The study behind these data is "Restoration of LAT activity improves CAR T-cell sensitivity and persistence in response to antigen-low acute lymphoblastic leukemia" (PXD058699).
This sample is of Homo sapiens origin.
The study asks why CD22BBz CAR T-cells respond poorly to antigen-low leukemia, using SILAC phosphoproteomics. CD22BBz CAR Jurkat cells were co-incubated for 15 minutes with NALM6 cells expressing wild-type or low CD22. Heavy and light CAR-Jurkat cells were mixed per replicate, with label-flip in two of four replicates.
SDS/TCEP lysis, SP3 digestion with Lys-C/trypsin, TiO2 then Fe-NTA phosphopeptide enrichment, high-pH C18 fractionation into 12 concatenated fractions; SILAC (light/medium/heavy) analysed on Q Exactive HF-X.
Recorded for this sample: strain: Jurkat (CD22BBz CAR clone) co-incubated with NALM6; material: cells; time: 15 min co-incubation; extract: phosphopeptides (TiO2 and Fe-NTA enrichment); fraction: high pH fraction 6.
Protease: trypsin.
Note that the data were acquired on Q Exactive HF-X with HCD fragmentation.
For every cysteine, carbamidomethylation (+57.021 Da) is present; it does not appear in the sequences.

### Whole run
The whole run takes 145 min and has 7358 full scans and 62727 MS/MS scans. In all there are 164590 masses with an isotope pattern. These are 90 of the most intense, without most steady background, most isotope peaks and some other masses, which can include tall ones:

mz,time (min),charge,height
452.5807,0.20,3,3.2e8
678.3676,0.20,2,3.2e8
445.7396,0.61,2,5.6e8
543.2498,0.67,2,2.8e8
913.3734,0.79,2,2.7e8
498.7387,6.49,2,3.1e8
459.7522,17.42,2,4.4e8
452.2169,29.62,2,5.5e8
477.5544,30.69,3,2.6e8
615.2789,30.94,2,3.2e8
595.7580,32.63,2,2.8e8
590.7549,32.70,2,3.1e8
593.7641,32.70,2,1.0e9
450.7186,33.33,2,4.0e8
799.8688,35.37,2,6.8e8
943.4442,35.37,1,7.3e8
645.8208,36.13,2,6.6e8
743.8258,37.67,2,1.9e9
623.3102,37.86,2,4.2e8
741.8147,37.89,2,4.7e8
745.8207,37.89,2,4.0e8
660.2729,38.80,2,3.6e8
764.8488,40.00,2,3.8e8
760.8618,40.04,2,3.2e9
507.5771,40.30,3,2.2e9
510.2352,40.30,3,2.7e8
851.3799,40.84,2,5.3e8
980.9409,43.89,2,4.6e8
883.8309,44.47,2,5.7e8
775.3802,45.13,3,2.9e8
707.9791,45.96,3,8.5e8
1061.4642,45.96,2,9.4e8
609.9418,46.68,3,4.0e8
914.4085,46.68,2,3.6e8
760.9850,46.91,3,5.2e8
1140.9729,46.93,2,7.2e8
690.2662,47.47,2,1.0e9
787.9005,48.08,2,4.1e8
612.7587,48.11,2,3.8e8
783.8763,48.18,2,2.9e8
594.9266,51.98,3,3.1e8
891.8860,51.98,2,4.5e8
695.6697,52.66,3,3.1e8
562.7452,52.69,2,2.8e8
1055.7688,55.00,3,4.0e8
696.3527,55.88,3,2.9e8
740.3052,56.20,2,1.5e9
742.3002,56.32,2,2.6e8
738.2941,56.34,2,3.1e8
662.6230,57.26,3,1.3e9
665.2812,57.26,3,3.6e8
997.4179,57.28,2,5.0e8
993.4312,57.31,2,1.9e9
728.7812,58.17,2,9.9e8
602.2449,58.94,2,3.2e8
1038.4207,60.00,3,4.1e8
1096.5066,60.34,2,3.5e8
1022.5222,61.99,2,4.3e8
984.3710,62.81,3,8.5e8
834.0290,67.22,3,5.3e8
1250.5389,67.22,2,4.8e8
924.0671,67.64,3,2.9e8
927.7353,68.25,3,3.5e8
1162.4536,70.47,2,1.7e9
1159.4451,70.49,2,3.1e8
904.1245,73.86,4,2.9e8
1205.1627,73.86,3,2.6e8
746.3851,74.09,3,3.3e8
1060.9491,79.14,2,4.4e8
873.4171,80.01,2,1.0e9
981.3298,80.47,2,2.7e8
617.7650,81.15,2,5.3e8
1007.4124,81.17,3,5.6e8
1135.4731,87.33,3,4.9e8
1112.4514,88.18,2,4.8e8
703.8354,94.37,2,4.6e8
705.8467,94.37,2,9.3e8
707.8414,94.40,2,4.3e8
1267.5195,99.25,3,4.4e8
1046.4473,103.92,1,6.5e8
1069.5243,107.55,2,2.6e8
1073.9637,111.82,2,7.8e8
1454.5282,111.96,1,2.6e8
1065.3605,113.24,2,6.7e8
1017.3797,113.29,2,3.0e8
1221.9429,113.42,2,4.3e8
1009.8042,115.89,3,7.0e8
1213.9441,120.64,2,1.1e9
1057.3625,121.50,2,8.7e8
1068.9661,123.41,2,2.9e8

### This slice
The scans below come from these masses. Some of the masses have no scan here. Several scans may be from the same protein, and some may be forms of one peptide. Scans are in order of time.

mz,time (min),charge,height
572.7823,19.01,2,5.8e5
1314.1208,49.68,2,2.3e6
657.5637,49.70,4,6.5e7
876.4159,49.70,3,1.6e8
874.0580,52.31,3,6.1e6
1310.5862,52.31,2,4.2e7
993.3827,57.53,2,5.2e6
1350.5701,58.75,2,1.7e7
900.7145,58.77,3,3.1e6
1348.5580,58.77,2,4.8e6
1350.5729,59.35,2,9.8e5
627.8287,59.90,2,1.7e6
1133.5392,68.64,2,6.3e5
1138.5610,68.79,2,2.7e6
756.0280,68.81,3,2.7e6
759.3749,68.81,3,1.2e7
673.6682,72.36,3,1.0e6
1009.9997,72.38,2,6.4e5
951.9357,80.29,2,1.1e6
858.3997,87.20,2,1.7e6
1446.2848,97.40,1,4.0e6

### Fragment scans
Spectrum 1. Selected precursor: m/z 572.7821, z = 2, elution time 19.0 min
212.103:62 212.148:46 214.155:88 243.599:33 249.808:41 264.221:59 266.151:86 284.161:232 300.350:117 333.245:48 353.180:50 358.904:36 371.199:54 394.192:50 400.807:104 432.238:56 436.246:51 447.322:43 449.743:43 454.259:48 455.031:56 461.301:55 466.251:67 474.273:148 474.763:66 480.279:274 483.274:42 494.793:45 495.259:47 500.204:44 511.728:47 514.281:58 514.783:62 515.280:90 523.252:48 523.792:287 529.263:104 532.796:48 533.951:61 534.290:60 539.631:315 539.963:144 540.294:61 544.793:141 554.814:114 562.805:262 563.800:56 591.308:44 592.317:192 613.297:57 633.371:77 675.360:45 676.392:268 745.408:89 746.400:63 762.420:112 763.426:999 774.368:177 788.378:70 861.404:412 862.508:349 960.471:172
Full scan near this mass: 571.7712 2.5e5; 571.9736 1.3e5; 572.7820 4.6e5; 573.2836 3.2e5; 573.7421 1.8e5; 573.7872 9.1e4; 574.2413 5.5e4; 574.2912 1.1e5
Identified fragments: {"y2": 264.221, "b3-H2O": 266.151, "b3": 284.161, "y3-H3PO4": 333.245, "b4-H2O": 353.180, "b4": 371.199, "y4-H3PO4": 461.301, "y9-H3PO4^2": 480.279, "precursor-H3PO4^2": 523.792, "y9^2": 529.263, "y6-H3PO4": 676.392, "y7-H3PO4": 763.426, "y6": 774.368, "y7": 861.404, "y8-H3PO4": 862.508, "y8": 960.471}
Peptide candidates:
1. SPVSSQQS[Phospho]LK[Label:2H(4)] (confidence 98%)
Source protein: GRIP and coiled-coil domain-containing protein 2 (GCC2, Q8IWJ2)

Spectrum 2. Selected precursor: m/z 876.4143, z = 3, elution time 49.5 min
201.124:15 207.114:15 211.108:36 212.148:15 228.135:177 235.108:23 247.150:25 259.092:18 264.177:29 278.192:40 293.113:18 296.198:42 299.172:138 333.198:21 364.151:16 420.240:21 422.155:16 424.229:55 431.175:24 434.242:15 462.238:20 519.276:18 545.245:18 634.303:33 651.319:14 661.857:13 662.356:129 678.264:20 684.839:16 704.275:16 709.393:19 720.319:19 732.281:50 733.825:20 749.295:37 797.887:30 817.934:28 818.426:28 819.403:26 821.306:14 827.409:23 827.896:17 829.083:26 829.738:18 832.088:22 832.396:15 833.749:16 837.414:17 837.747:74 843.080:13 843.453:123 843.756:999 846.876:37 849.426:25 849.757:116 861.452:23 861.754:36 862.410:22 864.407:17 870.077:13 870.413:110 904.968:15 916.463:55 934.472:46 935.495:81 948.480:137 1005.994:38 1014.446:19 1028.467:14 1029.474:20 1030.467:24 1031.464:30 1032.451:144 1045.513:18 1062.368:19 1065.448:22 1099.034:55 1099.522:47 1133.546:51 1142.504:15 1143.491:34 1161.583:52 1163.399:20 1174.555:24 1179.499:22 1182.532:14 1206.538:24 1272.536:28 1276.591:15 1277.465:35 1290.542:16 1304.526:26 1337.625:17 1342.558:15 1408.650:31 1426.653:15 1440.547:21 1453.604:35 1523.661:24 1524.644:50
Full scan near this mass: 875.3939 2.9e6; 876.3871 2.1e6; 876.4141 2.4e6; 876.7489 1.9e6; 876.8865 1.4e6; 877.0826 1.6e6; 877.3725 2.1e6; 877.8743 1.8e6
Identified fragments: {"b2-NH3": 247.150, "b2": 264.177, "b3-H3PO4": 333.198, "b3": 431.175, "b4-H3PO4": 519.276, "b5-H3PO4": 634.303, "y12^2": 662.356, "b12-H3PO4^2": 684.839, "y7": 709.393, "b5": 732.281, "b12^2": 733.825, "b14-H3PO4^2": 797.887, "y15^2": 817.934, "precursor-H3PO4^3": 843.756, "b14^2": 846.876, "y16^2": 861.452, "precursor-H2O^3": 870.413, "y17^2": 904.968, "y9": 935.495, "y18^2": 948.480, "y19^2": 1005.994, "y20^2": 1099.034, "y21-H3PO4^2": 1133.546, "y11": 1161.583, "y21^2": 1182.532, "b11-H3PO4": 1206.538, "b11": 1304.526}
Peptide candidates:
1. TR[Label:13C(6)]S[Phospho]WDSSSPVDR[Label:13C(6)]PEPEAASPTTR[Label:13C(6)] (confidence 99%)
Source protein: Zinc finger C3HC-type protein 1 (ZC3HC1, Q86WB0)

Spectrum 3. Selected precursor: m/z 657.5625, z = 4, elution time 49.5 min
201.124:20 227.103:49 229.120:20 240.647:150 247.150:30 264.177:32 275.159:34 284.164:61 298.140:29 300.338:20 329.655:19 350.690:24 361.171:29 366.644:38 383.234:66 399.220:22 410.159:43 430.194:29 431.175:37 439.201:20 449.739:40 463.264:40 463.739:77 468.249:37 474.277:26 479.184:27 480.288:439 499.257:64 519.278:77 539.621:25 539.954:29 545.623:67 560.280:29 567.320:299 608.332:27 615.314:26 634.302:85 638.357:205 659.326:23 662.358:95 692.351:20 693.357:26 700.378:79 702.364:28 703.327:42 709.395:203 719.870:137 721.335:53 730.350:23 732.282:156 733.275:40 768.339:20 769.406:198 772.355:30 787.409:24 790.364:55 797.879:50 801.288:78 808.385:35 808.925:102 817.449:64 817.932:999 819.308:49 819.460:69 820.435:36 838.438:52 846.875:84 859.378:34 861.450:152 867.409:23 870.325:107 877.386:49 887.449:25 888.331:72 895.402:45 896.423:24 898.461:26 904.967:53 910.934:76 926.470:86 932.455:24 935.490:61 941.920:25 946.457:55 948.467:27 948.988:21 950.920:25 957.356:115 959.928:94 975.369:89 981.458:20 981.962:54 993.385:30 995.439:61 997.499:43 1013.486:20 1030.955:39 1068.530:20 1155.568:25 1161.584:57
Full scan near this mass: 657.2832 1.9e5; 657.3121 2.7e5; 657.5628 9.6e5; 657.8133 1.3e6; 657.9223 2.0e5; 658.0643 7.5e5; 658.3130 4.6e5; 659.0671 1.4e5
The same neutral mass as scan 2, in a different charge state and at about the same time. Shared peaks include that scan's b14^2, y7, y9, y11, y12^2, y15^2, y16^2 and y17^2.
Identified fragments: {"int. PE": 227.103, "y4^2": 240.647, "b2-NH3": 247.150, "b2": 264.177, "y5-H2O^2": 275.159, "y5^2": 284.164, "int. PEA": 298.140, "b6-H3PO4^2": 361.171, "b5^2": 366.644, "y3": 383.234, "b6^2": 410.159, "b3": 431.175, "y4-NH3": 463.264, "y9^2": 468.249, "int. PVDR[Label:13C(6)]": 474.277, "y4": 480.288, "b4-H3PO4": 519.278, "y15^3": 545.623, "y5": 567.320, "b5-H3PO4": 634.302, "y6": 638.357, "y12^2": 662.358, "y7": 709.395, "y13^2": 719.870, "b6-H3PO4": 721.335, "b5": 732.282, "y14^2": 769.406, "b14-H3PO4^2": 797.879, "y15-H2O^2": 808.925, "y15^2": 817.932, "b6": 819.308, "y8": 838.438, "b14^2": 846.875, "y16^2": 861.450, "b7-H2O": 888.331, "b15^2": 895.402, "y17^2": 904.967, "b16-H3PO4^2": 910.934, "y9": 935.490, "b17-H3PO4^2": 946.457, "b16-H2O^2": 950.920, "b16^2": 959.928, "b8-H2O": 975.369, "b8": 993.385, "b17^2": 995.439, "b18^2": 1030.955, "y11": 1161.584}
Peptide candidates:
1. TR[Label:13C(6)]S[Phospho]WDSSSPVDR[Label:13C(6)]PEPEAASPTTR[Label:13C(6)] (confidence 98%)
Source protein: Zinc finger C3HC-type protein 1 (ZC3HC1, Q86WB0)

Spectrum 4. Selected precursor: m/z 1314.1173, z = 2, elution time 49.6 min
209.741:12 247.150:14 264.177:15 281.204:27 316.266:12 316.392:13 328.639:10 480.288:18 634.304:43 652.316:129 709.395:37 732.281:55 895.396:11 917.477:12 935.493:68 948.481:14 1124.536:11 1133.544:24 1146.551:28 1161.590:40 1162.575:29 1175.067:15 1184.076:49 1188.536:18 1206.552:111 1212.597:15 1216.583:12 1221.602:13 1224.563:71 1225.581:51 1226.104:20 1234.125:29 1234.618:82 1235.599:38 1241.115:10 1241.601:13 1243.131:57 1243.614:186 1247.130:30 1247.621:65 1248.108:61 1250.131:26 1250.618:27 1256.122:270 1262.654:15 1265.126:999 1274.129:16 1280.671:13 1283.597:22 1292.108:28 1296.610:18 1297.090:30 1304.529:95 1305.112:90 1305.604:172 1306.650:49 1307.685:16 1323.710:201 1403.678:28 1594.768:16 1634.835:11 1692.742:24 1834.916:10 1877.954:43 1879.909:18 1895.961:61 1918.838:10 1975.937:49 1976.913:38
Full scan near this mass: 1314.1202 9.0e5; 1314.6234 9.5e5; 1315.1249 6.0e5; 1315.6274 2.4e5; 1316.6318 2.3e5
The same neutral mass as scan 3, at another charge and at about the same time. Recurring here: that scan's b2, b5, b15^2, y4, y7, y9 and y11.
Identified fragments: {"b2-NH3": 247.150, "b2": 264.177, "y4": 480.288, "b5-H3PO4": 634.304, "y7": 709.395, "b5": 732.281, "b15^2": 895.396, "y9-H2O": 917.477, "y9": 935.493, "y18^2": 948.481, "b21-H3PO4^2": 1124.536, "y21-H3PO4^2": 1133.544, "y11": 1161.590, "b22-H3PO4^2": 1175.067, "b11-H3PO4": 1206.552, "precursor-H3PO4^2": 1265.126, "b11": 1304.529, "precursor-H2O^2": 1305.112, "precursor-NH3^2": 1305.604, "y12": 1323.710, "b14-H3PO4": 1594.768, "y15": 1634.835, "b14": 1692.742, "y18-H2O": 1877.954, "y18": 1895.961, "b16": 1918.838}
Peptide candidates:
1. TR[Label:13C(6)]S[Phospho]WDSSSPVDR[Label:13C(6)]PEPEAASPTTR[Label:13C(6)] (confidence 95%)
Source protein: Zinc finger C3HC-type protein 1 (ZC3HC1, Q86WB0)

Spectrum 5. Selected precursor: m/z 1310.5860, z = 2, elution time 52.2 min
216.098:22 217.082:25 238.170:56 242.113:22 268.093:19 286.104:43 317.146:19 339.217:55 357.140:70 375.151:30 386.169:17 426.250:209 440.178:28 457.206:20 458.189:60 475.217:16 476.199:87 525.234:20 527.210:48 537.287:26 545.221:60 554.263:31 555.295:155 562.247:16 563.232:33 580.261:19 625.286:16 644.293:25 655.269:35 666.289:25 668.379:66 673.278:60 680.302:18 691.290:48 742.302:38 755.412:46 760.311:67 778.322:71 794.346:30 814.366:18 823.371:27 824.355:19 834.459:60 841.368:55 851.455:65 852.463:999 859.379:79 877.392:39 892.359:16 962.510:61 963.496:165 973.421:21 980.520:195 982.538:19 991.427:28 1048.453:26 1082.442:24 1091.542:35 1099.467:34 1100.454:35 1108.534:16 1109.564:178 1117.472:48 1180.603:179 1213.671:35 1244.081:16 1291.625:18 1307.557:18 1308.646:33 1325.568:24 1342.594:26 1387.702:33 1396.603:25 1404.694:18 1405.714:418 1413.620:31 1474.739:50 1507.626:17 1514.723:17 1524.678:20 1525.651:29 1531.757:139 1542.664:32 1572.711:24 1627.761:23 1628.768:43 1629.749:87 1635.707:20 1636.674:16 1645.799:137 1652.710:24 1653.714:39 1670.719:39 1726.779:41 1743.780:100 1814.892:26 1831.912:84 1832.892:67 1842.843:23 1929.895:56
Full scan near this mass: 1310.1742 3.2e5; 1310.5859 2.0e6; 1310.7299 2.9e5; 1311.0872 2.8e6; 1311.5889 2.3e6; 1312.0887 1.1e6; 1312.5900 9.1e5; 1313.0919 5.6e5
Identified fragments: {"int. SQ": 216.098, "b2": 217.082, "y2": 238.170, "b3-H2O": 286.104, "int. TSQ": 317.146, "y3": 339.217, "b4-H2O": 357.140, "b4": 375.151, "y4": 426.250, "int. QAEQ": 457.206, "b5-H2O": 458.189, "b5": 476.199, "y5-H2O": 537.287, "b6-H2O": 545.221, "y5": 555.295, "b6": 563.232, "y6": 668.379, "b7-H2O": 673.278, "b7": 691.290, "y7": 755.412, "b8-H2O": 760.311, "b8": 778.322, "y8-H2O": 834.459, "y8": 852.463, "b9-H2O": 859.379, "b9": 877.392, "y9-H2O": 962.510, "y9-NH3": 963.496, "b10-H2O": 973.421, "y9": 980.520, "b10": 991.427, "b11": 1048.453, "y10": 1109.564, "b12-H3PO4": 1117.472, "y11": 1180.603, "y12-NH3": 1291.625, "b14-H3PO4": 1342.594, "y13-H2O": 1387.702, "y13": 1405.714, "b15-H3PO4": 1413.620, "y14-H3PO4": 1474.739, "y15-H3PO4": 1531.757, "b16-H3PO4": 1542.664, "y14": 1572.711, "y16-H3PO4": 1645.799, "b17-H3PO4": 1670.719, "y16": 1743.780, "y18-H3PO4": 1831.912, "y17": 1842.843}
Peptide candidates:
1. DTSATSQSVNGS[Phospho]PQAEQPSLESTSK[Label:2H(4)] (confidence 99%)
Source protein: Zinc finger C3HC-type protein 1 (ZC3HC1, Q86WB0)

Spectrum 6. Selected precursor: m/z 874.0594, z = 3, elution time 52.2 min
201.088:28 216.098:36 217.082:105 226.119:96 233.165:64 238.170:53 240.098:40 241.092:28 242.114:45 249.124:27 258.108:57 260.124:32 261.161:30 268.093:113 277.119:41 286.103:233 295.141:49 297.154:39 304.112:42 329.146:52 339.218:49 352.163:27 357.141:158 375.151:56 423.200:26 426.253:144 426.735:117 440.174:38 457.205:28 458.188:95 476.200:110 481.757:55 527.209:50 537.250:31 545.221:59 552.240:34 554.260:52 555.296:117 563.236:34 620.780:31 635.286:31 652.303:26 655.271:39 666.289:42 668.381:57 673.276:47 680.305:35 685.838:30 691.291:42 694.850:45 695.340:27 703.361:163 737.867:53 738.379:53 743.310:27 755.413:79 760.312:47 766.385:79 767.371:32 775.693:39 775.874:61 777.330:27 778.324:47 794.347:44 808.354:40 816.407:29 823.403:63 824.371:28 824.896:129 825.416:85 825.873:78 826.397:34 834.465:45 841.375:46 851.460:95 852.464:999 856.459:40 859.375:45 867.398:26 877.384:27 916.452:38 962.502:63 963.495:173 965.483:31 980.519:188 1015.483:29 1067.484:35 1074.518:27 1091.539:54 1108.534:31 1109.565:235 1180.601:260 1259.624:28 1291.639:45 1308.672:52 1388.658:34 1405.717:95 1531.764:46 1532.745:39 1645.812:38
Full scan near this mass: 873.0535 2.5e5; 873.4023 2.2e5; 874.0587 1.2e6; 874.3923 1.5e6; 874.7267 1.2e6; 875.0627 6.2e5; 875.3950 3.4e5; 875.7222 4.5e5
The same neutral mass as scan 5, at another charge and at about the same time. Shared peaks include scan 5's y5, y6, y7, y8, y9, y10, y11 and y13.
Identified fragments: {"int. AE": 201.088, "int. SQ": 216.098, "b2": 217.082, "int. PQ": 226.119, "y2": 238.170, "int. EQ-H2O": 240.098, "int. TSA-H2O": 242.114, "int. EQ": 258.108, "int. TSA": 260.124, "b3-H2O": 286.103, "int. PQA": 297.154, "b3": 304.112, "int. QAE": 329.146, "y3": 339.218, "b4-H2O": 357.141, "b4": 375.151, "y4": 426.253, "y8^2": 426.735, "int. QAEQ": 457.205, "b5-H2O": 458.188, "b5": 476.200, "y9-H2O^2": 481.757, "b6-H2O": 545.221, "int. PQAEQ": 554.260, "y5": 555.296, "b6": 563.236, "y6": 668.381, "b7-H2O": 673.276, "b7": 691.291, "y13-NH3^2": 694.850, "y13^2": 703.361, "y14-H3PO4^2": 737.867, "y7-NH3": 738.379, "y7": 755.413, "b8-H2O": 760.312, "y15-H3PO4^2": 766.385, "b8": 778.324, "y16-H3PO4^2": 823.403, "y8-H2O": 834.465, "y8": 852.464, "b9-H2O": 859.375, "b9": 877.384, "y18-H3PO4^2": 916.452, "y9-H2O": 962.502, "y9-NH3": 963.495, "y9": 980.519, "y21-H3PO4^2": 1074.518, "y10-H2O": 1091.539, "y10": 1109.565, "y11": 1180.601, "y12-NH3": 1291.639, "y12": 1308.672, "y13": 1405.717, "y15-H3PO4": 1531.764, "y16-H3PO4": 1645.812}
Peptide candidates:
1. DTSATSQSVNGS[Phospho]PQAEQPSLESTSK[Label:2H(4)] (confidence 99%)
Source protein: Zinc finger C3HC-type protein 1 (ZC3HC1, Q86WB0)

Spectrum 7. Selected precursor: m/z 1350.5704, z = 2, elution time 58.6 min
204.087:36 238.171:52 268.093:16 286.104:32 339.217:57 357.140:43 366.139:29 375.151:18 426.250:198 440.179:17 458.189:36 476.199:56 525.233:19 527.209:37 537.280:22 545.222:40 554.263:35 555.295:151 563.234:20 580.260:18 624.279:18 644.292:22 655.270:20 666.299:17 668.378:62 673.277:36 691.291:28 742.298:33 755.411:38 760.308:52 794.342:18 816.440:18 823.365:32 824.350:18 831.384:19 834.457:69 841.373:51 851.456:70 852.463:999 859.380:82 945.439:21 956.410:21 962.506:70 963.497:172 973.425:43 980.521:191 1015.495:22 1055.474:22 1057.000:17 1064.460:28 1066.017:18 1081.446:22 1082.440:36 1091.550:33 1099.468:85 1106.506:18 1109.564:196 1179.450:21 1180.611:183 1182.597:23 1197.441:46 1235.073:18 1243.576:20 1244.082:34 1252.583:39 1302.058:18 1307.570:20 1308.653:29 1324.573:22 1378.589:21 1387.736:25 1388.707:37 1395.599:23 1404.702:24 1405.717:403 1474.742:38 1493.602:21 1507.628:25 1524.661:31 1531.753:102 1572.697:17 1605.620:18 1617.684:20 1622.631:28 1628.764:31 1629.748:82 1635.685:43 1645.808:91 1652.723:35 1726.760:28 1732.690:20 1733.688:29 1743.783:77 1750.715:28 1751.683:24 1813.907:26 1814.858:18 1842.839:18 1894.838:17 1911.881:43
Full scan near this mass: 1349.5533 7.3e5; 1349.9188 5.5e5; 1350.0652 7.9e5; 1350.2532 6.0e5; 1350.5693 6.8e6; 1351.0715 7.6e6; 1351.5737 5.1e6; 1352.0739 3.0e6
Relative to scan 5, the neutral mass is about 79.97 Da heavier. Shared peaks include scan 5's y8, y9, y10, y11, y13, y14, y16 and y17.
Identified fragments: {"y2": 238.171, "b3-H2O": 286.104, "y3": 339.217, "b4-H2O": 357.140, "b4": 375.151, "y4": 426.250, "b5-H2O": 458.189, "b5": 476.199, "y5-H2O": 537.280, "b6-H2O": 545.222, "y5": 555.295, "b6": 563.234, "y6": 668.378, "b7-H2O": 673.277, "b7": 691.291, "y7": 755.411, "b8-H3PO4": 760.308, "y8-H2O": 834.457, "y8": 852.463, "b9-H3PO4": 859.380, "y9-H2O": 962.506, "y9-NH3": 963.497, "b10-H3PO4": 973.425, "y9": 980.521, "y10-H2O": 1091.550, "y10": 1109.564, "y11": 1180.611, "b12-H3PO4": 1197.441, "y24-H3PO4^2": 1244.082, "y12": 1308.653, "y13-NH3": 1388.707, "y13": 1405.717, "y14-H3PO4": 1474.742, "b15-H3PO4": 1493.602, "y15-H3PO4": 1531.753, "y14": 1572.697, "b16-H3PO4": 1622.631, "y15": 1629.748, "y16-H3PO4": 1645.808, "y16-NH3": 1726.760, "y16": 1743.783, "b17-H3PO4": 1750.715, "y17": 1842.839, "y18-H3PO4": 1911.881}
Peptide candidates:
1. DTSATSQS[Phospho]VNGS[Phospho]PQAEQPSLESTSK[Label:2H(4)] (confidence 99%)
Source protein: Zinc finger C3HC-type protein 1 (ZC3HC1, Q86WB0)

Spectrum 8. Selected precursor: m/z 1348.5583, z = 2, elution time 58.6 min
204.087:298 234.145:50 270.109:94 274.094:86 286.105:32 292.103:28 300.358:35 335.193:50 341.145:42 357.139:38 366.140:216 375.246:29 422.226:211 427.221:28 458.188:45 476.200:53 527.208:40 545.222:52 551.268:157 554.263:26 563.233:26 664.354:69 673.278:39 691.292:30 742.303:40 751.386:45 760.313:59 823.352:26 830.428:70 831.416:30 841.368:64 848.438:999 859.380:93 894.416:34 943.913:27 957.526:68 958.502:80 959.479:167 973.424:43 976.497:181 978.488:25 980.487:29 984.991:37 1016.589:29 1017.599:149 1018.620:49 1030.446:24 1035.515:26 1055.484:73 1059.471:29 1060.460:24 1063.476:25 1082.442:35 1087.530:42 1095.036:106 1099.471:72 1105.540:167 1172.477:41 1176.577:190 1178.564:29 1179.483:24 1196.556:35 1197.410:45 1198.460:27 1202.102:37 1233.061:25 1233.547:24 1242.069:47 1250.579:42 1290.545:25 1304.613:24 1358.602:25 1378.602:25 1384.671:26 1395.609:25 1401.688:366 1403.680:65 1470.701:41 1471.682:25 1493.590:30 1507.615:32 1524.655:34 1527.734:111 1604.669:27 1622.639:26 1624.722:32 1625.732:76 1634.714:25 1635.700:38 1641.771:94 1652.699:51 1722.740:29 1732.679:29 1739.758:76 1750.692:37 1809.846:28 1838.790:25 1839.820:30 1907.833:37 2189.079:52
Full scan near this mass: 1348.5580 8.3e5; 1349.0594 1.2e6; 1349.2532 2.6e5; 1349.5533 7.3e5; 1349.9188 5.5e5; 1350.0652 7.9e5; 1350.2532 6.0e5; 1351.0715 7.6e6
Against scan 7, the neutral mass is about 4.02 Da lighter. The peaks in common include scan 7's b5, b6 and b7. Shifted by that mass: scan 7's y2 to 234.145, y3 to 335.193, y4 to 422.226, y5 to 551.268, y6 to 664.354.
Identified fragments: {"y2": 234.145, "b3-H2O": 286.105, "y3": 335.193, "b4-H2O": 357.139, "y4": 422.226, "int. PSLE": 427.221, "b5-H2O": 458.188, "b5": 476.200, "b6-H2O": 545.222, "y5": 551.268, "b6": 563.233, "y6": 664.354, "b7-H2O": 673.278, "b7": 691.292, "y7": 751.386, "b8-H3PO4": 760.313, "y8-H2O": 830.428, "y8-NH3": 831.416, "y8": 848.438, "b9-H3PO4": 859.380, "y9-NH3": 959.479, "b10-H3PO4": 973.424, "y9": 976.497, "b11-H3PO4": 1030.446, "y10-H2O": 1087.530, "y10": 1105.540, "y11": 1176.577, "y13-NH3": 1384.671, "y13": 1401.688, "y14-H3PO4": 1470.701, "b15-H3PO4": 1493.590, "y15-H3PO4": 1527.734, "b16-H3PO4": 1622.639, "y16-H3PO4": 1641.771, "y16-NH3": 1722.740, "y16": 1739.758, "b17-H3PO4": 1750.692, "y18-H3PO4": 1907.833}
Peptide candidates:
1. DTSATSQS[Phospho]VNGS[Phospho]PQAEQPSLESTSK (confidence 99%)
Source protein: Zinc finger C3HC-type protein 1 (ZC3HC1, Q86WB0)

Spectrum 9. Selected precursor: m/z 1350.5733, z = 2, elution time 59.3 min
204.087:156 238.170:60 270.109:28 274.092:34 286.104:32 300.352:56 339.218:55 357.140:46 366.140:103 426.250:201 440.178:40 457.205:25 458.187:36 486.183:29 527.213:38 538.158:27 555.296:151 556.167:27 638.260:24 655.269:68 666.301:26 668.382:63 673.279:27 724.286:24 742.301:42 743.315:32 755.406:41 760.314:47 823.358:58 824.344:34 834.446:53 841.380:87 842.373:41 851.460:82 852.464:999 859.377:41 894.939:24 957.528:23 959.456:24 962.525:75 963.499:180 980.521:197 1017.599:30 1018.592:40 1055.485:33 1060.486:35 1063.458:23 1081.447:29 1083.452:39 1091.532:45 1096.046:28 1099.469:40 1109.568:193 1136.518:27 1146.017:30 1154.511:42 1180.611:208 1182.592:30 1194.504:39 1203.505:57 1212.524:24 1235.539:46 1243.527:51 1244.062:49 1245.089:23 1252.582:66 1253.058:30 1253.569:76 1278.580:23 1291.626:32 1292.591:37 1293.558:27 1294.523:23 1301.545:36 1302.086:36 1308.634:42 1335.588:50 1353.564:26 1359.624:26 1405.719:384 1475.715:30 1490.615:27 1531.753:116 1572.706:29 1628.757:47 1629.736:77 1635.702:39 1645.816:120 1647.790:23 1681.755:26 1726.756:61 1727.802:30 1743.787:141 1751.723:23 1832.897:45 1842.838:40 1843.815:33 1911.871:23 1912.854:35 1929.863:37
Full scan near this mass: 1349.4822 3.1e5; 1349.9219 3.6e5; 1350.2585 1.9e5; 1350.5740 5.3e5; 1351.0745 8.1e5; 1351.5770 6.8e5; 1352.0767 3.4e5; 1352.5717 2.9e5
Same precursor as scan 7. A modification may sit on another residue here, which would move the fragments between the two sites. Shared peaks include scan 7's y10, y11, y12, y13, y14, y15, y16 and y17.
Identified fragments: {"y2": 238.170, "b3-H3PO4": 286.104, "y3": 339.218, "b4-H3PO4": 357.140, "y4": 426.250, "int. QAEQ": 457.205, "b5-H3PO4": 458.187, "b5-H2O": 538.158, "y5": 555.296, "b5": 556.167, "y6": 668.382, "b7-H3PO4": 673.279, "y7": 755.406, "b8-H3PO4": 760.314, "y8-H2O": 834.446, "y8": 852.464, "b9-H3PO4": 859.377, "y9-H2O": 962.525, "y9-NH3": 963.499, "y9": 980.521, "y10-H2O": 1091.532, "y10": 1109.568, "y11": 1180.611, "y24-H3PO4^2": 1244.062, "y12-NH3": 1291.626, "y12": 1308.634, "y13": 1405.719, "y15-H3PO4": 1531.753, "y14": 1572.706, "y15": 1629.736, "y16-H3PO4": 1645.816, "y16-NH3": 1726.756, "y16": 1743.787, "y17": 1842.838, "y18-H2O": 1911.871, "y18-NH3": 1912.854, "y18": 1929.863}
Peptide candidates:
1. DTS[Phospho]ATSQSVNGS[Phospho]PQAEQPSLESTSK[Label:2H(4)] (confidence 70%)
2. DT[Phospho]SATSQSVNGS[Phospho]PQAEQPSLESTSK[Label:2H(4)] (confidence 20%)
3. DTSAT[Phospho]SQSVNGS[Phospho]PQAEQPSLESTSK[Label:2H(4)] (confidence 5%)
Source protein: Zinc finger C3HC-type protein 1 (ZC3HC1, Q86WB0)

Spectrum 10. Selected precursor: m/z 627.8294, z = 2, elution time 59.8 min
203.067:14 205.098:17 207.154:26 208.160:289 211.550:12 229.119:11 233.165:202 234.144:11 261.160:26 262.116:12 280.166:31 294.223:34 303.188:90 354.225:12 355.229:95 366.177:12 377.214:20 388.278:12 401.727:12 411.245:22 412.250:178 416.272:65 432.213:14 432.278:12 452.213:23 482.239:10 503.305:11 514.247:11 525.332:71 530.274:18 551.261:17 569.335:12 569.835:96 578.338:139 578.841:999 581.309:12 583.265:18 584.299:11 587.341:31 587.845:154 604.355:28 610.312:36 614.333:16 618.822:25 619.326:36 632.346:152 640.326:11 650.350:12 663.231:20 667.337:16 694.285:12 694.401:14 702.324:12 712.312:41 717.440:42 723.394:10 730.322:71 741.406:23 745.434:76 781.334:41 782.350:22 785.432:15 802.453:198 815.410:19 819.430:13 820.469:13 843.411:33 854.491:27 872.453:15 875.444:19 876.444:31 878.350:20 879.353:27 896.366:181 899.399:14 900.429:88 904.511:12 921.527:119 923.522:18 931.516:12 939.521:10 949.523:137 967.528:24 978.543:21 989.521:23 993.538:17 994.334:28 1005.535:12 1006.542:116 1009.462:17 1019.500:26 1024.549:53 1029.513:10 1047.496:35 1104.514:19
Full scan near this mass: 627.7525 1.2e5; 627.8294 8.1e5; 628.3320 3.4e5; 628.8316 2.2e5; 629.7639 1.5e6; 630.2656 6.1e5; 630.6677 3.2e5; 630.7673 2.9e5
Identified fragments: {"int. GF": 205.098, "y2": 208.160, "b3-H3PO4": 303.188, "y3": 355.229, "b8-H3PO4^2": 401.727, "y4": 412.250, "b4-H3PO4": 416.272, "b5-H3PO4": 503.305, "b4": 514.247, "y5": 525.332, "precursor-H3PO4^2": 578.841, "b5-H2O": 583.265, "precursor-H2O^2": 618.822, "precursor-H2O^2 iso1": 619.326, "b6-H3PO4": 632.346, "a6": 702.324, "b6-H2O": 712.312, "y7-H2O": 723.394, "b6": 730.322, "y7": 741.406, "b7-H3PO4": 745.434, "b8-H3PO4": 802.453, "a7": 815.410, "b7": 843.411, "y8": 854.491, "b8": 900.429, "y9-H3PO4": 923.522, "b9-H3PO4": 949.523, "b10-H3PO4": 1006.542, "a9": 1019.500, "b9": 1047.496, "b10": 1104.514}
Peptide candidates:
1. R[Label:13C(6)]AS[Phospho]LSEIGFGK[Label:2H(4)] (confidence 99%)
Source protein: Cyclin-dependent kinase 17 (CDK17, Q00537)

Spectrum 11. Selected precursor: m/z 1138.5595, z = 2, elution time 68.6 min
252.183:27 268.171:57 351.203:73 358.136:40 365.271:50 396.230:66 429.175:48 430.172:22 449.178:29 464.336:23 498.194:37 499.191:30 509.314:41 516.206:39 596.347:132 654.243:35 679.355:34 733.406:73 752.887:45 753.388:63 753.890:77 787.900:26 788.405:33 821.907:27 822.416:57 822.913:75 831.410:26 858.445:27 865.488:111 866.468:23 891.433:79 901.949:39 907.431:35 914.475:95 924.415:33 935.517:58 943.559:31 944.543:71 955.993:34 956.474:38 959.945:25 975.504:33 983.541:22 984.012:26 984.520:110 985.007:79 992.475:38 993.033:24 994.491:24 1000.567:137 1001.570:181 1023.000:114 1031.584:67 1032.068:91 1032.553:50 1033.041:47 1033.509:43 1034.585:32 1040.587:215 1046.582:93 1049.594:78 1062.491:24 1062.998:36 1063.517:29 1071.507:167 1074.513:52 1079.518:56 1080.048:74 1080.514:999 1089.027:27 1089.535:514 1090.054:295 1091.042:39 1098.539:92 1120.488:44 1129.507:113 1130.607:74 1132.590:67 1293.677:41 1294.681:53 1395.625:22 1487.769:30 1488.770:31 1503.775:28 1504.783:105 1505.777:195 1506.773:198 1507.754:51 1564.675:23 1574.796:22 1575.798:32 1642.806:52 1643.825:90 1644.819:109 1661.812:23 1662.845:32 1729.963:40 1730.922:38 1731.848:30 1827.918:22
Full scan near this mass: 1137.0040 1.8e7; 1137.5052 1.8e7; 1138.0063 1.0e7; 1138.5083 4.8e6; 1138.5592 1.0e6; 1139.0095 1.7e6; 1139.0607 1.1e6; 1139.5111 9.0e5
Identified fragments: {"y2": 252.183, "b4-H3PO4": 351.203, "y3": 365.271, "b4": 449.178, "y4": 464.336, "y17-H3PO4^2": 865.488, "b18-H3PO4^2": 907.431, "y17^2": 914.475, "y18-H3PO4^2": 955.993, "y19-H3PO4^2": 984.520, "y20-H3PO4^2": 1033.041, "y19^2": 1033.509, "y9": 1046.582, "y12": 1488.770, "y17-H3PO4": 1729.963, "y17": 1827.918}
Peptide candidates:
1. IPGT[Phospho]PGAGGR[Label:13C(6)]LS[Phospho]PENNQVLTK[Label:2H(4)] (confidence 90%)
Source protein: Transcription initiation factor TFIID subunit 12 (TAF12, Q16514)

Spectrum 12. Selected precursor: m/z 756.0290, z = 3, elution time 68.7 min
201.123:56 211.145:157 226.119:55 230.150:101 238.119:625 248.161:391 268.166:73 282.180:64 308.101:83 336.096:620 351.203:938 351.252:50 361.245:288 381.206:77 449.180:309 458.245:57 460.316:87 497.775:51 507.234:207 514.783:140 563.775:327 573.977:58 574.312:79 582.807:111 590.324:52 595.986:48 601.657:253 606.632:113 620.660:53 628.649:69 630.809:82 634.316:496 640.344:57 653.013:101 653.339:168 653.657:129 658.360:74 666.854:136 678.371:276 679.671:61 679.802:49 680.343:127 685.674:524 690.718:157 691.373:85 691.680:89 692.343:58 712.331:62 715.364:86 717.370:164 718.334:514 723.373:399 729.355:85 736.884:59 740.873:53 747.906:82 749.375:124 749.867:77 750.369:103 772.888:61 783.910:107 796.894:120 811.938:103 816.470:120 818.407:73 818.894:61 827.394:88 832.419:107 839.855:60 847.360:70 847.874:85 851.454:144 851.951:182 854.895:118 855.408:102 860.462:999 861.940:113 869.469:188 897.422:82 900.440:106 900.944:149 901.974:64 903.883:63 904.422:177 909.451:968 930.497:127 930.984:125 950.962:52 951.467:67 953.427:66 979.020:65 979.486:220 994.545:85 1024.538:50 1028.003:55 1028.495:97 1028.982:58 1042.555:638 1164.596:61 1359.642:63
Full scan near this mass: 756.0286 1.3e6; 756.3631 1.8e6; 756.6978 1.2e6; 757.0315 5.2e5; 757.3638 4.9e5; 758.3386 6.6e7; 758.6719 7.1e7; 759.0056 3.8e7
Identified fragments: {"b2": 211.145, "int. PGA": 226.119, "y2-H2O": 230.150, "y2": 248.161, "b3": 268.166, "int. PGT[Phospho]": 336.096, "b4-H3PO4": 351.203, "y3": 361.245, "b4": 449.180, "y4": 460.316, "b12-H3PO4^2": 563.775, "y20^3": 718.334, "precursor-H3PO4^3": 723.373, "y14-H3PO4^2": 747.906, "y14^2": 796.894, "y16-H3PO4^2": 811.938, "y15^2": 832.419, "b16^2": 839.855, "b17-H3PO4^2": 854.895, "y17-H3PO4^2": 860.462, "y17-H2O^2": 900.440, "y17-NH3^2": 900.944, "b17^2": 903.883, "b18-H3PO4^2": 904.422, "y17^2": 909.451, "y18-H3PO4^2": 950.962, "y18-H3PO4^2 iso1": 951.467, "b18^2": 953.427, "y19-H3PO4^2": 979.486, "y9-H2O": 1024.538, "y20-H3PO4^2": 1028.003, "y9": 1042.555}
Peptide candidates:
1. IPGT[Phospho]PGAGGRLS[Phospho]PENNQVLTK (confidence 99%)
Source protein: Transcription initiation factor TFIID subunit 12 (TAF12, Q16514)

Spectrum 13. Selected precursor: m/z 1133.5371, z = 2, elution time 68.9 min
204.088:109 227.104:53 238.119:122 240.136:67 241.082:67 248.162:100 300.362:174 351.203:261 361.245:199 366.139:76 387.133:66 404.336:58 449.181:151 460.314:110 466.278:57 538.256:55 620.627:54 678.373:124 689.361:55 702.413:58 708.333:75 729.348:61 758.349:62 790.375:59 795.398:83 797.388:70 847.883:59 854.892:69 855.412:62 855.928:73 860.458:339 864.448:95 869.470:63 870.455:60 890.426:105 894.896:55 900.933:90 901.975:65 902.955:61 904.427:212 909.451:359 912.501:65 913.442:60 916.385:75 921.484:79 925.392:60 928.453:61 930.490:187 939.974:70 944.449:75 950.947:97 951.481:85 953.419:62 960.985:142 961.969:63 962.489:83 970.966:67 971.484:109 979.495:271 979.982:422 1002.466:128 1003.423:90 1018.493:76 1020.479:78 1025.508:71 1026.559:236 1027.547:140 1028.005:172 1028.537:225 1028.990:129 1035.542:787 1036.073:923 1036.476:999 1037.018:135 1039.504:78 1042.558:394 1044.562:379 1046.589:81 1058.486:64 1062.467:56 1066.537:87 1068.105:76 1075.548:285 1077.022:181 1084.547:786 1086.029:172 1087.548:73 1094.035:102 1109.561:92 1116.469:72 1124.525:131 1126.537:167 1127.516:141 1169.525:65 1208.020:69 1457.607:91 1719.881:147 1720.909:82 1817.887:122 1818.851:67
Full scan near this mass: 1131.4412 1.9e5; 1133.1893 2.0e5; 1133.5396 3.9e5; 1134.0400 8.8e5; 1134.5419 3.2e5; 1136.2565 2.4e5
Same neutral mass as scan 12, in a different charge state and at about the same time. Recurring here: scan 12's b4, b18^2, y2, y3, y4, y9 and y17^2.
Identified fragments: {"y2": 248.162, "b4-H3PO4": 351.203, "y3": 361.245, "b4": 449.181, "y4": 460.314, "y6": 702.413, "b17-H3PO4^2": 854.892, "y17-H3PO4^2": 860.458, "y17-NH3^2": 900.933, "b18-H3PO4^2": 904.427, "y17^2": 909.451, "b10": 944.449, "b18^2": 953.419, "b19-H3PO4^2": 960.985, "y20-H3PO4^2": 1028.005, "b11-H2O": 1039.504, "y9": 1042.558, "precursor-H3PO4^2": 1084.547, "precursor-H2O^2": 1124.525, "b12-H3PO4": 1126.537, "y17": 1817.887}
Peptide candidates:
1. IPGT[Phospho]PGAGGRLS[Phospho]PENNQVLTK (confidence 90%)
Source protein: Transcription initiation factor TFIID subunit 12 (TAF12, Q16514)

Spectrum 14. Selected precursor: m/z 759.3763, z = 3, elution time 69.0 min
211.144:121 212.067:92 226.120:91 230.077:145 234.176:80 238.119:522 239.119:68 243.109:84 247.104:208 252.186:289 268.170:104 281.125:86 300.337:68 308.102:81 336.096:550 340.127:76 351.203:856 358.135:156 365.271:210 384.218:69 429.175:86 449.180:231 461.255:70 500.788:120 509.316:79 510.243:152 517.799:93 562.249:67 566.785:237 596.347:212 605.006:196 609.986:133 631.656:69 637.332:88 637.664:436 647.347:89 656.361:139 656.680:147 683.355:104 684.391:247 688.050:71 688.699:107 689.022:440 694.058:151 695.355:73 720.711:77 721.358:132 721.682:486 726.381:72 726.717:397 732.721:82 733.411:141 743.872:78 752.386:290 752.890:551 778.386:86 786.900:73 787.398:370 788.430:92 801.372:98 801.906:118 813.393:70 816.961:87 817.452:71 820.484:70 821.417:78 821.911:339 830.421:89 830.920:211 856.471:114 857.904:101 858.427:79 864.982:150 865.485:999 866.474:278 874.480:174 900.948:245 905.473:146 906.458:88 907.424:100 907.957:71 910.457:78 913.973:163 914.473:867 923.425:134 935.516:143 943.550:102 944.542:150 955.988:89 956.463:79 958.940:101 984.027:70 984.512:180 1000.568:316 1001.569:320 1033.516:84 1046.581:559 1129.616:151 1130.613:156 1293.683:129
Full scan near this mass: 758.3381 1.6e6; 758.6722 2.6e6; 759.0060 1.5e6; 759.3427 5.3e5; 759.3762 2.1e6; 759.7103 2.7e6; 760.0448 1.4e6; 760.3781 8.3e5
Same neutral mass as scan 11, in a different charge state and at about the same time. Shared peaks include scan 11's b4, y2, y3, y9 and y17^2.
Identified fragments: {"b2": 211.144, "int. PGA": 226.120, "y2-H2O": 234.176, "int. GAGG": 243.109, "y2": 252.186, "int. PGT[Phospho]": 336.096, "int. ENN-H2O": 340.127, "b4-H3PO4": 351.203, "int. ENN": 358.135, "y3": 365.271, "b4": 449.180, "b12-H3PO4^2": 566.785, "y20^3": 721.682, "precursor-H3PO4^3": 726.717, "y16-H3PO4^2": 816.961, "y7": 820.484, "b17-H3PO4^2": 857.904, "y17-H3PO4^2": 865.485, "y17-H2O^2": 905.473, "y17^2": 914.473, "y18-H3PO4^2": 955.988, "y9": 1046.581}
Peptide candidates:
1. IPGT[Phospho]PGAGGR[Label:13C(6)]LS[Phospho]PENNQVLTK[Label:2H(4)] (confidence 99%)
Source protein: Transcription initiation factor TFIID subunit 12 (TAF12, Q16514)

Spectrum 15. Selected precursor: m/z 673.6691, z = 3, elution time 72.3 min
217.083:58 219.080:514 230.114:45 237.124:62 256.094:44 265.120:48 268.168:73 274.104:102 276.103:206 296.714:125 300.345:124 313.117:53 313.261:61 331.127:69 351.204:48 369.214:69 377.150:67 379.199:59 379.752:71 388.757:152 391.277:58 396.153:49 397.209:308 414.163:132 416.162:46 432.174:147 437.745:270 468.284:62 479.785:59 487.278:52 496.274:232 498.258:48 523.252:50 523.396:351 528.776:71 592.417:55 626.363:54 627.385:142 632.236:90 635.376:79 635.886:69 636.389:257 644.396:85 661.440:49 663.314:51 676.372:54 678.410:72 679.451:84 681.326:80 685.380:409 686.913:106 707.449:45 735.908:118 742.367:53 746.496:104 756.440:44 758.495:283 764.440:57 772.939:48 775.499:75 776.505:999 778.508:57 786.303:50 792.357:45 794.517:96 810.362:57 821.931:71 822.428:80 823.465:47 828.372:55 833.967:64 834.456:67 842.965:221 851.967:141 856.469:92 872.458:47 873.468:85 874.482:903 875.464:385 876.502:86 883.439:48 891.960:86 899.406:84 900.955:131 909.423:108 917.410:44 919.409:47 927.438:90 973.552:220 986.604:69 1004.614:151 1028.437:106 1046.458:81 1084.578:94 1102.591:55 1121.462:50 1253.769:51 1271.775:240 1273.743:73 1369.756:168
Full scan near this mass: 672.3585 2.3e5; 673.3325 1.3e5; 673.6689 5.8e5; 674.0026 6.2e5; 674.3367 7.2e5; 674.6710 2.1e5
Identified fragments: {"int. DT": 217.083, "b2": 219.080, "int. TGD-H2O": 256.094, "int. PGL": 268.168, "int. TGD": 274.104, "b3": 276.103, "y5-H3PO4^2": 296.714, "y2": 313.261, "int. GTGD": 331.127, "int. TPGL": 369.214, "b4": 377.150, "y7-H3PO4^2": 388.757, "int. PGLE": 397.209, "b5-H2O": 416.162, "y7^2": 437.745, "y8^2": 487.278, "y4": 523.396, "y5-H3PO4": 592.417, "b7-H2O": 632.236, "y12-H3PO4^2": 636.389, "y12-H2O^2": 676.372, "y6-H3PO4": 679.451, "y12^2": 685.380, "y13-H3PO4^2": 686.913, "y13^2": 735.908, "y15-H3PO4^2": 772.939, "y7-H3PO4": 776.505, "b9-H2O": 786.303, "y15^2": 821.931, "y15^2 iso1": 822.428, "y16-H3PO4^2": 823.465, "y17-H3PO4^2": 851.967, "y7-H2O": 856.469, "y16^2": 872.458, "y7": 874.482, "y17-H2O^2": 891.960, "b10-H2O": 899.406, "y17^2": 900.955, "b10": 917.410, "y8": 973.552, "y9-H3PO4": 1004.614, "b11-H2O": 1028.437, "b11": 1046.458, "y9-H2O": 1084.578, "y9": 1102.591, "y12-H3PO4": 1271.775, "y12": 1369.756}
Peptide candidates:
1. SMGTGDTPGLEVPSS[Phospho]PLR[Label:13C(6)]K[Label:2H(4)] (confidence 98%)
Source protein: Zinc finger C3HC-type protein 1 (ZC3HC1, Q86WB0)

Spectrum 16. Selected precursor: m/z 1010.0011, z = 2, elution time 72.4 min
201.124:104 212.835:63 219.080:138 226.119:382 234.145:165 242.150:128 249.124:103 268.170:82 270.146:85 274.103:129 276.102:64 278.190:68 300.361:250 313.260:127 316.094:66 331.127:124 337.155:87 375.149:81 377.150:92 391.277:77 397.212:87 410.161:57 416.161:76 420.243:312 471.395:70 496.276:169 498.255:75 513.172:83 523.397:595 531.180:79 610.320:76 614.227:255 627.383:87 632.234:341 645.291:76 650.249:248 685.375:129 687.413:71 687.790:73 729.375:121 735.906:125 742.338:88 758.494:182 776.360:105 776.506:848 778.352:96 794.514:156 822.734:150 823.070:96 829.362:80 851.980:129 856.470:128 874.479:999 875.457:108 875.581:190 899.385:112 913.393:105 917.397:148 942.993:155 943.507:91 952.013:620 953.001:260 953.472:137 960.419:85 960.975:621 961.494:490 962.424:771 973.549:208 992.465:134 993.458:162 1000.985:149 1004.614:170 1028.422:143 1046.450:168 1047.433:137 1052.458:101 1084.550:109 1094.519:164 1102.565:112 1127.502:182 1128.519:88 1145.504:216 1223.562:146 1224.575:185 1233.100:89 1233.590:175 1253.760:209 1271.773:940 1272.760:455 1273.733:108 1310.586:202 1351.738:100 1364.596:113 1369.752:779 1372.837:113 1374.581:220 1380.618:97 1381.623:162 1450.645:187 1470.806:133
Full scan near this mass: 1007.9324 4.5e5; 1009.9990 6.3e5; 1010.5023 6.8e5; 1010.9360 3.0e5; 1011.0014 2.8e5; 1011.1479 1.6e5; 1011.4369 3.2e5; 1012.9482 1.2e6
The same neutral mass as scan 15, in a different charge state and at about the same time. Shared peaks include that scan's b11, y2, y4, y7, y8, y12, y12^2 and y13^2.
Identified fragments: {"b2": 219.080, "int. TGD": 274.103, "b3": 276.102, "y2": 313.260, "int. GTGD": 331.127, "int. TGDT": 375.149, "b4": 377.150, "int. PGLE": 397.212, "b5-H2O": 416.161, "int. PGLEV": 496.276, "y4": 523.397, "b7-H2O": 632.234, "b7": 650.249, "y12^2": 685.375, "y13^2": 735.906, "y7-H3PO4": 776.506, "y17-H3PO4^2": 851.980, "y7-H2O": 856.470, "y7": 874.479, "y8-H3PO4": 875.581, "y8": 973.549, "precursor-H2O^2": 1000.985, "y9-H3PO4": 1004.614, "b11": 1046.450, "b12-H2O": 1127.502, "y12-H3PO4": 1271.773, "y12-H2O": 1351.738, "y12": 1369.752, "y13": 1470.806}
Peptide candidates:
1. SMGTGDTPGLEVPSS[Phospho]PLR[Label:13C(6)]K[Label:2H(4)] (confidence 95%)
Source protein: Zinc finger C3HC-type protein 1 (ZC3HC1, Q86WB0)

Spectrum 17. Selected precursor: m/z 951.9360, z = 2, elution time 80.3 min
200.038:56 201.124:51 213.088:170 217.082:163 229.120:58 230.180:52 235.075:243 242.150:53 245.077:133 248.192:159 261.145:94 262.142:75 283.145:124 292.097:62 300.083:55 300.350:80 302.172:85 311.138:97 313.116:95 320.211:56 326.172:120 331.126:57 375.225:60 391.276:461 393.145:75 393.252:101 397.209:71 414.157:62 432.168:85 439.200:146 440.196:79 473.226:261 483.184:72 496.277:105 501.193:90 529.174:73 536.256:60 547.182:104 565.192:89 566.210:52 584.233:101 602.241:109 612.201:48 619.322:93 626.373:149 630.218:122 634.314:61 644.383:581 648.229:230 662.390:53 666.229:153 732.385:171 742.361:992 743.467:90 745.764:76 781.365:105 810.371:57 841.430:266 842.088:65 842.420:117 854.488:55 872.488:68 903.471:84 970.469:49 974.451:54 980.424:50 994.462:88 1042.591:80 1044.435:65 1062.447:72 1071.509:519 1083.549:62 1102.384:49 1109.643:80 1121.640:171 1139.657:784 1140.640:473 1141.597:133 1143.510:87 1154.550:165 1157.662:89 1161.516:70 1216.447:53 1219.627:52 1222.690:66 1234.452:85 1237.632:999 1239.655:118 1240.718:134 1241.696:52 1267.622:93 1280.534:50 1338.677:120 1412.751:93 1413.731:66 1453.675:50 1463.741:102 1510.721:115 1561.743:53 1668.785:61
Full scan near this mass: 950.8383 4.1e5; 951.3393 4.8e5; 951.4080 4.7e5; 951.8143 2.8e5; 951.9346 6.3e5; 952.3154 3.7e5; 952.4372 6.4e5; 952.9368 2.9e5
Identified fragments: {"int. EV-CO": 201.124, "int. DT": 217.082, "int. EV": 229.120, "b2": 235.075, "b3": 292.097, "int. EVP": 326.172, "int. GTGD": 331.126, "y3": 391.276, "b4": 393.145, "int. PGLE": 397.209, "int. PGLEV": 496.277, "b6-CH4SO": 501.193, "b6-H2O": 547.182, "b6": 565.192, "b7-CH4SO": 602.241, "y11^2": 619.322, "y6-H3PO4": 644.383, "b7-H2O": 648.229, "b7": 666.229, "y6": 742.361, "y7": 841.430, "y8-H3PO4": 872.488, "y8": 970.469, "y10-H3PO4": 1042.591, "b11-H2O": 1044.435, "b11": 1062.447, "y9": 1083.549, "y11-H3PO4": 1139.657, "b12-H2O": 1143.510, "b12": 1161.516, "y11-H2O": 1219.627, "y11": 1237.632, "y12-H3PO4": 1240.718, "y12": 1338.677, "y14-H3PO4": 1412.751, "y14": 1510.721, "y16": 1668.785}
Peptide candidates:
1. SM[Oxidation]GTGDTPGLEVPSS[Phospho]PLR[Label:13C(6)] (confidence 90%)
2. SM[Oxidation]GTGDTPGLEVPS[Phospho]SPLR[Label:13C(6)] (confidence 10%)
Source protein: Zinc finger C3HC-type protein 1 (ZC3HC1, Q86WB0)

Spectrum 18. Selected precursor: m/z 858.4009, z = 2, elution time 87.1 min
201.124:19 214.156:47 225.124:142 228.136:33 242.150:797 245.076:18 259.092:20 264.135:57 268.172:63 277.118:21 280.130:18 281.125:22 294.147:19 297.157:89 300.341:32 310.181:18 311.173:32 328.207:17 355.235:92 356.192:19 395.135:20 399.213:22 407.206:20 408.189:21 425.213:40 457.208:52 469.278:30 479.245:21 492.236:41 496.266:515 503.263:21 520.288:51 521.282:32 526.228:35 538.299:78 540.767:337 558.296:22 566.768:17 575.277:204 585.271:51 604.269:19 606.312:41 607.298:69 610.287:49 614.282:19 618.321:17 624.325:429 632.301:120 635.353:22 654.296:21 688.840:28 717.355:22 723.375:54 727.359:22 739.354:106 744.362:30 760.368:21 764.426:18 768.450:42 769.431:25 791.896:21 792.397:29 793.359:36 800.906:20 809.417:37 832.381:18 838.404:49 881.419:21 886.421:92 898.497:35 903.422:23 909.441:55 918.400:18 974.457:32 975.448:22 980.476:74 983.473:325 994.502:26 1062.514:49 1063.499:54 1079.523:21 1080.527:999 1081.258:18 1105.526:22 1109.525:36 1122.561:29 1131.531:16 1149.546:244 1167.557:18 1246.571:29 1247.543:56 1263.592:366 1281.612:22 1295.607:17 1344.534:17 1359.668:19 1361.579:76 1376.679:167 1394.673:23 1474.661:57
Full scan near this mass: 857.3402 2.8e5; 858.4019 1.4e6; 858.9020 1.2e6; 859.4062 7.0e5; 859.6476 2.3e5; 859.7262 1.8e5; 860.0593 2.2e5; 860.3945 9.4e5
Identified fragments: {"a2": 214.156, "b2-NH3": 225.124, "int. IN": 228.136, "b2": 242.150, "y2": 268.172, "b3": 355.235, "int. QIN": 356.192, "int. INS[Phospho]": 395.135, "y3": 399.213, "int. PPFD": 457.208, "b4": 469.278, "y8^2": 492.236, "y4": 496.266, "b5-H3PO4": 538.299, "y9^2": 540.767, "y10-H3PO4^2": 575.277, "int. PPFDQ": 585.271, "y5-H2O": 606.312, "y5-NH3": 607.298, "y5": 624.325, "y11-H3PO4^2": 632.301, "b6-H3PO4": 635.353, "y12-H3PO4^2": 688.840, "y6": 739.354, "precursor-H3PO4^2": 809.417, "y7": 886.421, "y8": 983.473, "b9-H3PO4": 994.502, "y9-H2O": 1062.514, "y9-NH3": 1063.499, "y9": 1080.527, "b10-H3PO4": 1122.561, "y10-H3PO4": 1149.546, "y11-H3PO4": 1263.592, "y11-NH3": 1344.534, "y11": 1361.579, "y12-H3PO4": 1376.679, "y12": 1474.661}
Peptide candidates:
1. LQINS[Phospho]PPFDQPMSR[Label:13C(6)] (confidence 99%)
Source protein: Cyclin-dependent kinase 17 (CDK17, Q00537)

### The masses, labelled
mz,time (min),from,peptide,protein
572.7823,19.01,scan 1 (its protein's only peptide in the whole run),SPVSSQQS[Phospho]LK[Label:2H(4)],GCC2 (rests on one peptide)
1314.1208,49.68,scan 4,TR[Label:13C(6)]S[Phospho]WDSSSPVDR[Label:13C(6)]PEPEAASPTTR[Label:13C(6)],ZC3HC1
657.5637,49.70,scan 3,TR[Label:13C(6)]S[Phospho]WDSSSPVDR[Label:13C(6)]PEPEAASPTTR[Label:13C(6)],ZC3HC1
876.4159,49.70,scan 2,TR[Label:13C(6)]S[Phospho]WDSSSPVDR[Label:13C(6)]PEPEAASPTTR[Label:13C(6)],ZC3HC1
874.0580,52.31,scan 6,DTSATSQSVNGS[Phospho]PQAEQPSLESTSK[Label:2H(4)],ZC3HC1
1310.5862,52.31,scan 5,DTSATSQSVNGS[Phospho]PQAEQPSLESTSK[Label:2H(4)],ZC3HC1
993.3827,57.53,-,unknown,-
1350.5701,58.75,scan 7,DTSATSQS[Phospho]VNGS[Phospho]PQAEQPSLESTSK[Label:2H(4)],ZC3HC1
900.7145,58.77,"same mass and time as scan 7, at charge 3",DTSATSQS[Phospho]VNGS[Phospho]PQAEQPSLESTSK[Label:2H(4)],ZC3HC1
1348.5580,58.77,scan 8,DTSATSQS[Phospho]VNGS[Phospho]PQAEQPSLESTSK,ZC3HC1
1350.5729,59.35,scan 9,DTS[Phospho]ATSQSVNGS[Phospho]PQAEQPSLESTSK[Label:2H(4)] (site uncertain),ZC3HC1
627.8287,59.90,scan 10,R[Label:13C(6)]AS[Phospho]LSEIGFGK[Label:2H(4)],CDK17
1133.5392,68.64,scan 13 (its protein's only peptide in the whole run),IPGT[Phospho]PGAGGRLS[Phospho]PENNQVLTK,TAF12 (rests on one peptide)
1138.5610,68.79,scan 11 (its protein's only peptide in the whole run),IPGT[Phospho]PGAGGR[Label:13C(6)]LS[Phospho]PENNQVLTK[Label:2H(4)],TAF12 (rests on one peptide)
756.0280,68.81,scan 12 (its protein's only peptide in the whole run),IPGT[Phospho]PGAGGRLS[Phospho]PENNQVLTK,TAF12 (rests on one peptide)
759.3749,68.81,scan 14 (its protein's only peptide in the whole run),IPGT[Phospho]PGAGGR[Label:13C(6)]LS[Phospho]PENNQVLTK[Label:2H(4)],TAF12 (rests on one peptide)
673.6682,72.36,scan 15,SMGTGDTPGLEVPSS[Phospho]PLR[Label:13C(6)]K[Label:2H(4)],ZC3HC1
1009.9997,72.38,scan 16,SMGTGDTPGLEVPSS[Phospho]PLR[Label:13C(6)]K[Label:2H(4)],ZC3HC1
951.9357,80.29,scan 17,SM[Oxidation]GTGDTPGLEVPSS[Phospho]PLR[Label:13C(6)] (site uncertain),ZC3HC1
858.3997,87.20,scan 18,LQINS[Phospho]PPFDQPMSR[Label:13C(6)],CDK17
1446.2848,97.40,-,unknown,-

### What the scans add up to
- Scans 2, 3, 4, 5, 6, 7, 8, 9, 15, 16 and 17: 4 peptides of Zinc finger C3HC-type protein 1 (ZC3HC1, Q86WB0). These scans cover residues 51-75, 352-374 and 381-399 of its 502 residues.
- Scans 10 and 18: 2 peptides of Cyclin-dependent kinase 17 (CDK17, Q00537). These scans cover residues 161-174 and 178-188 of its 523 residues.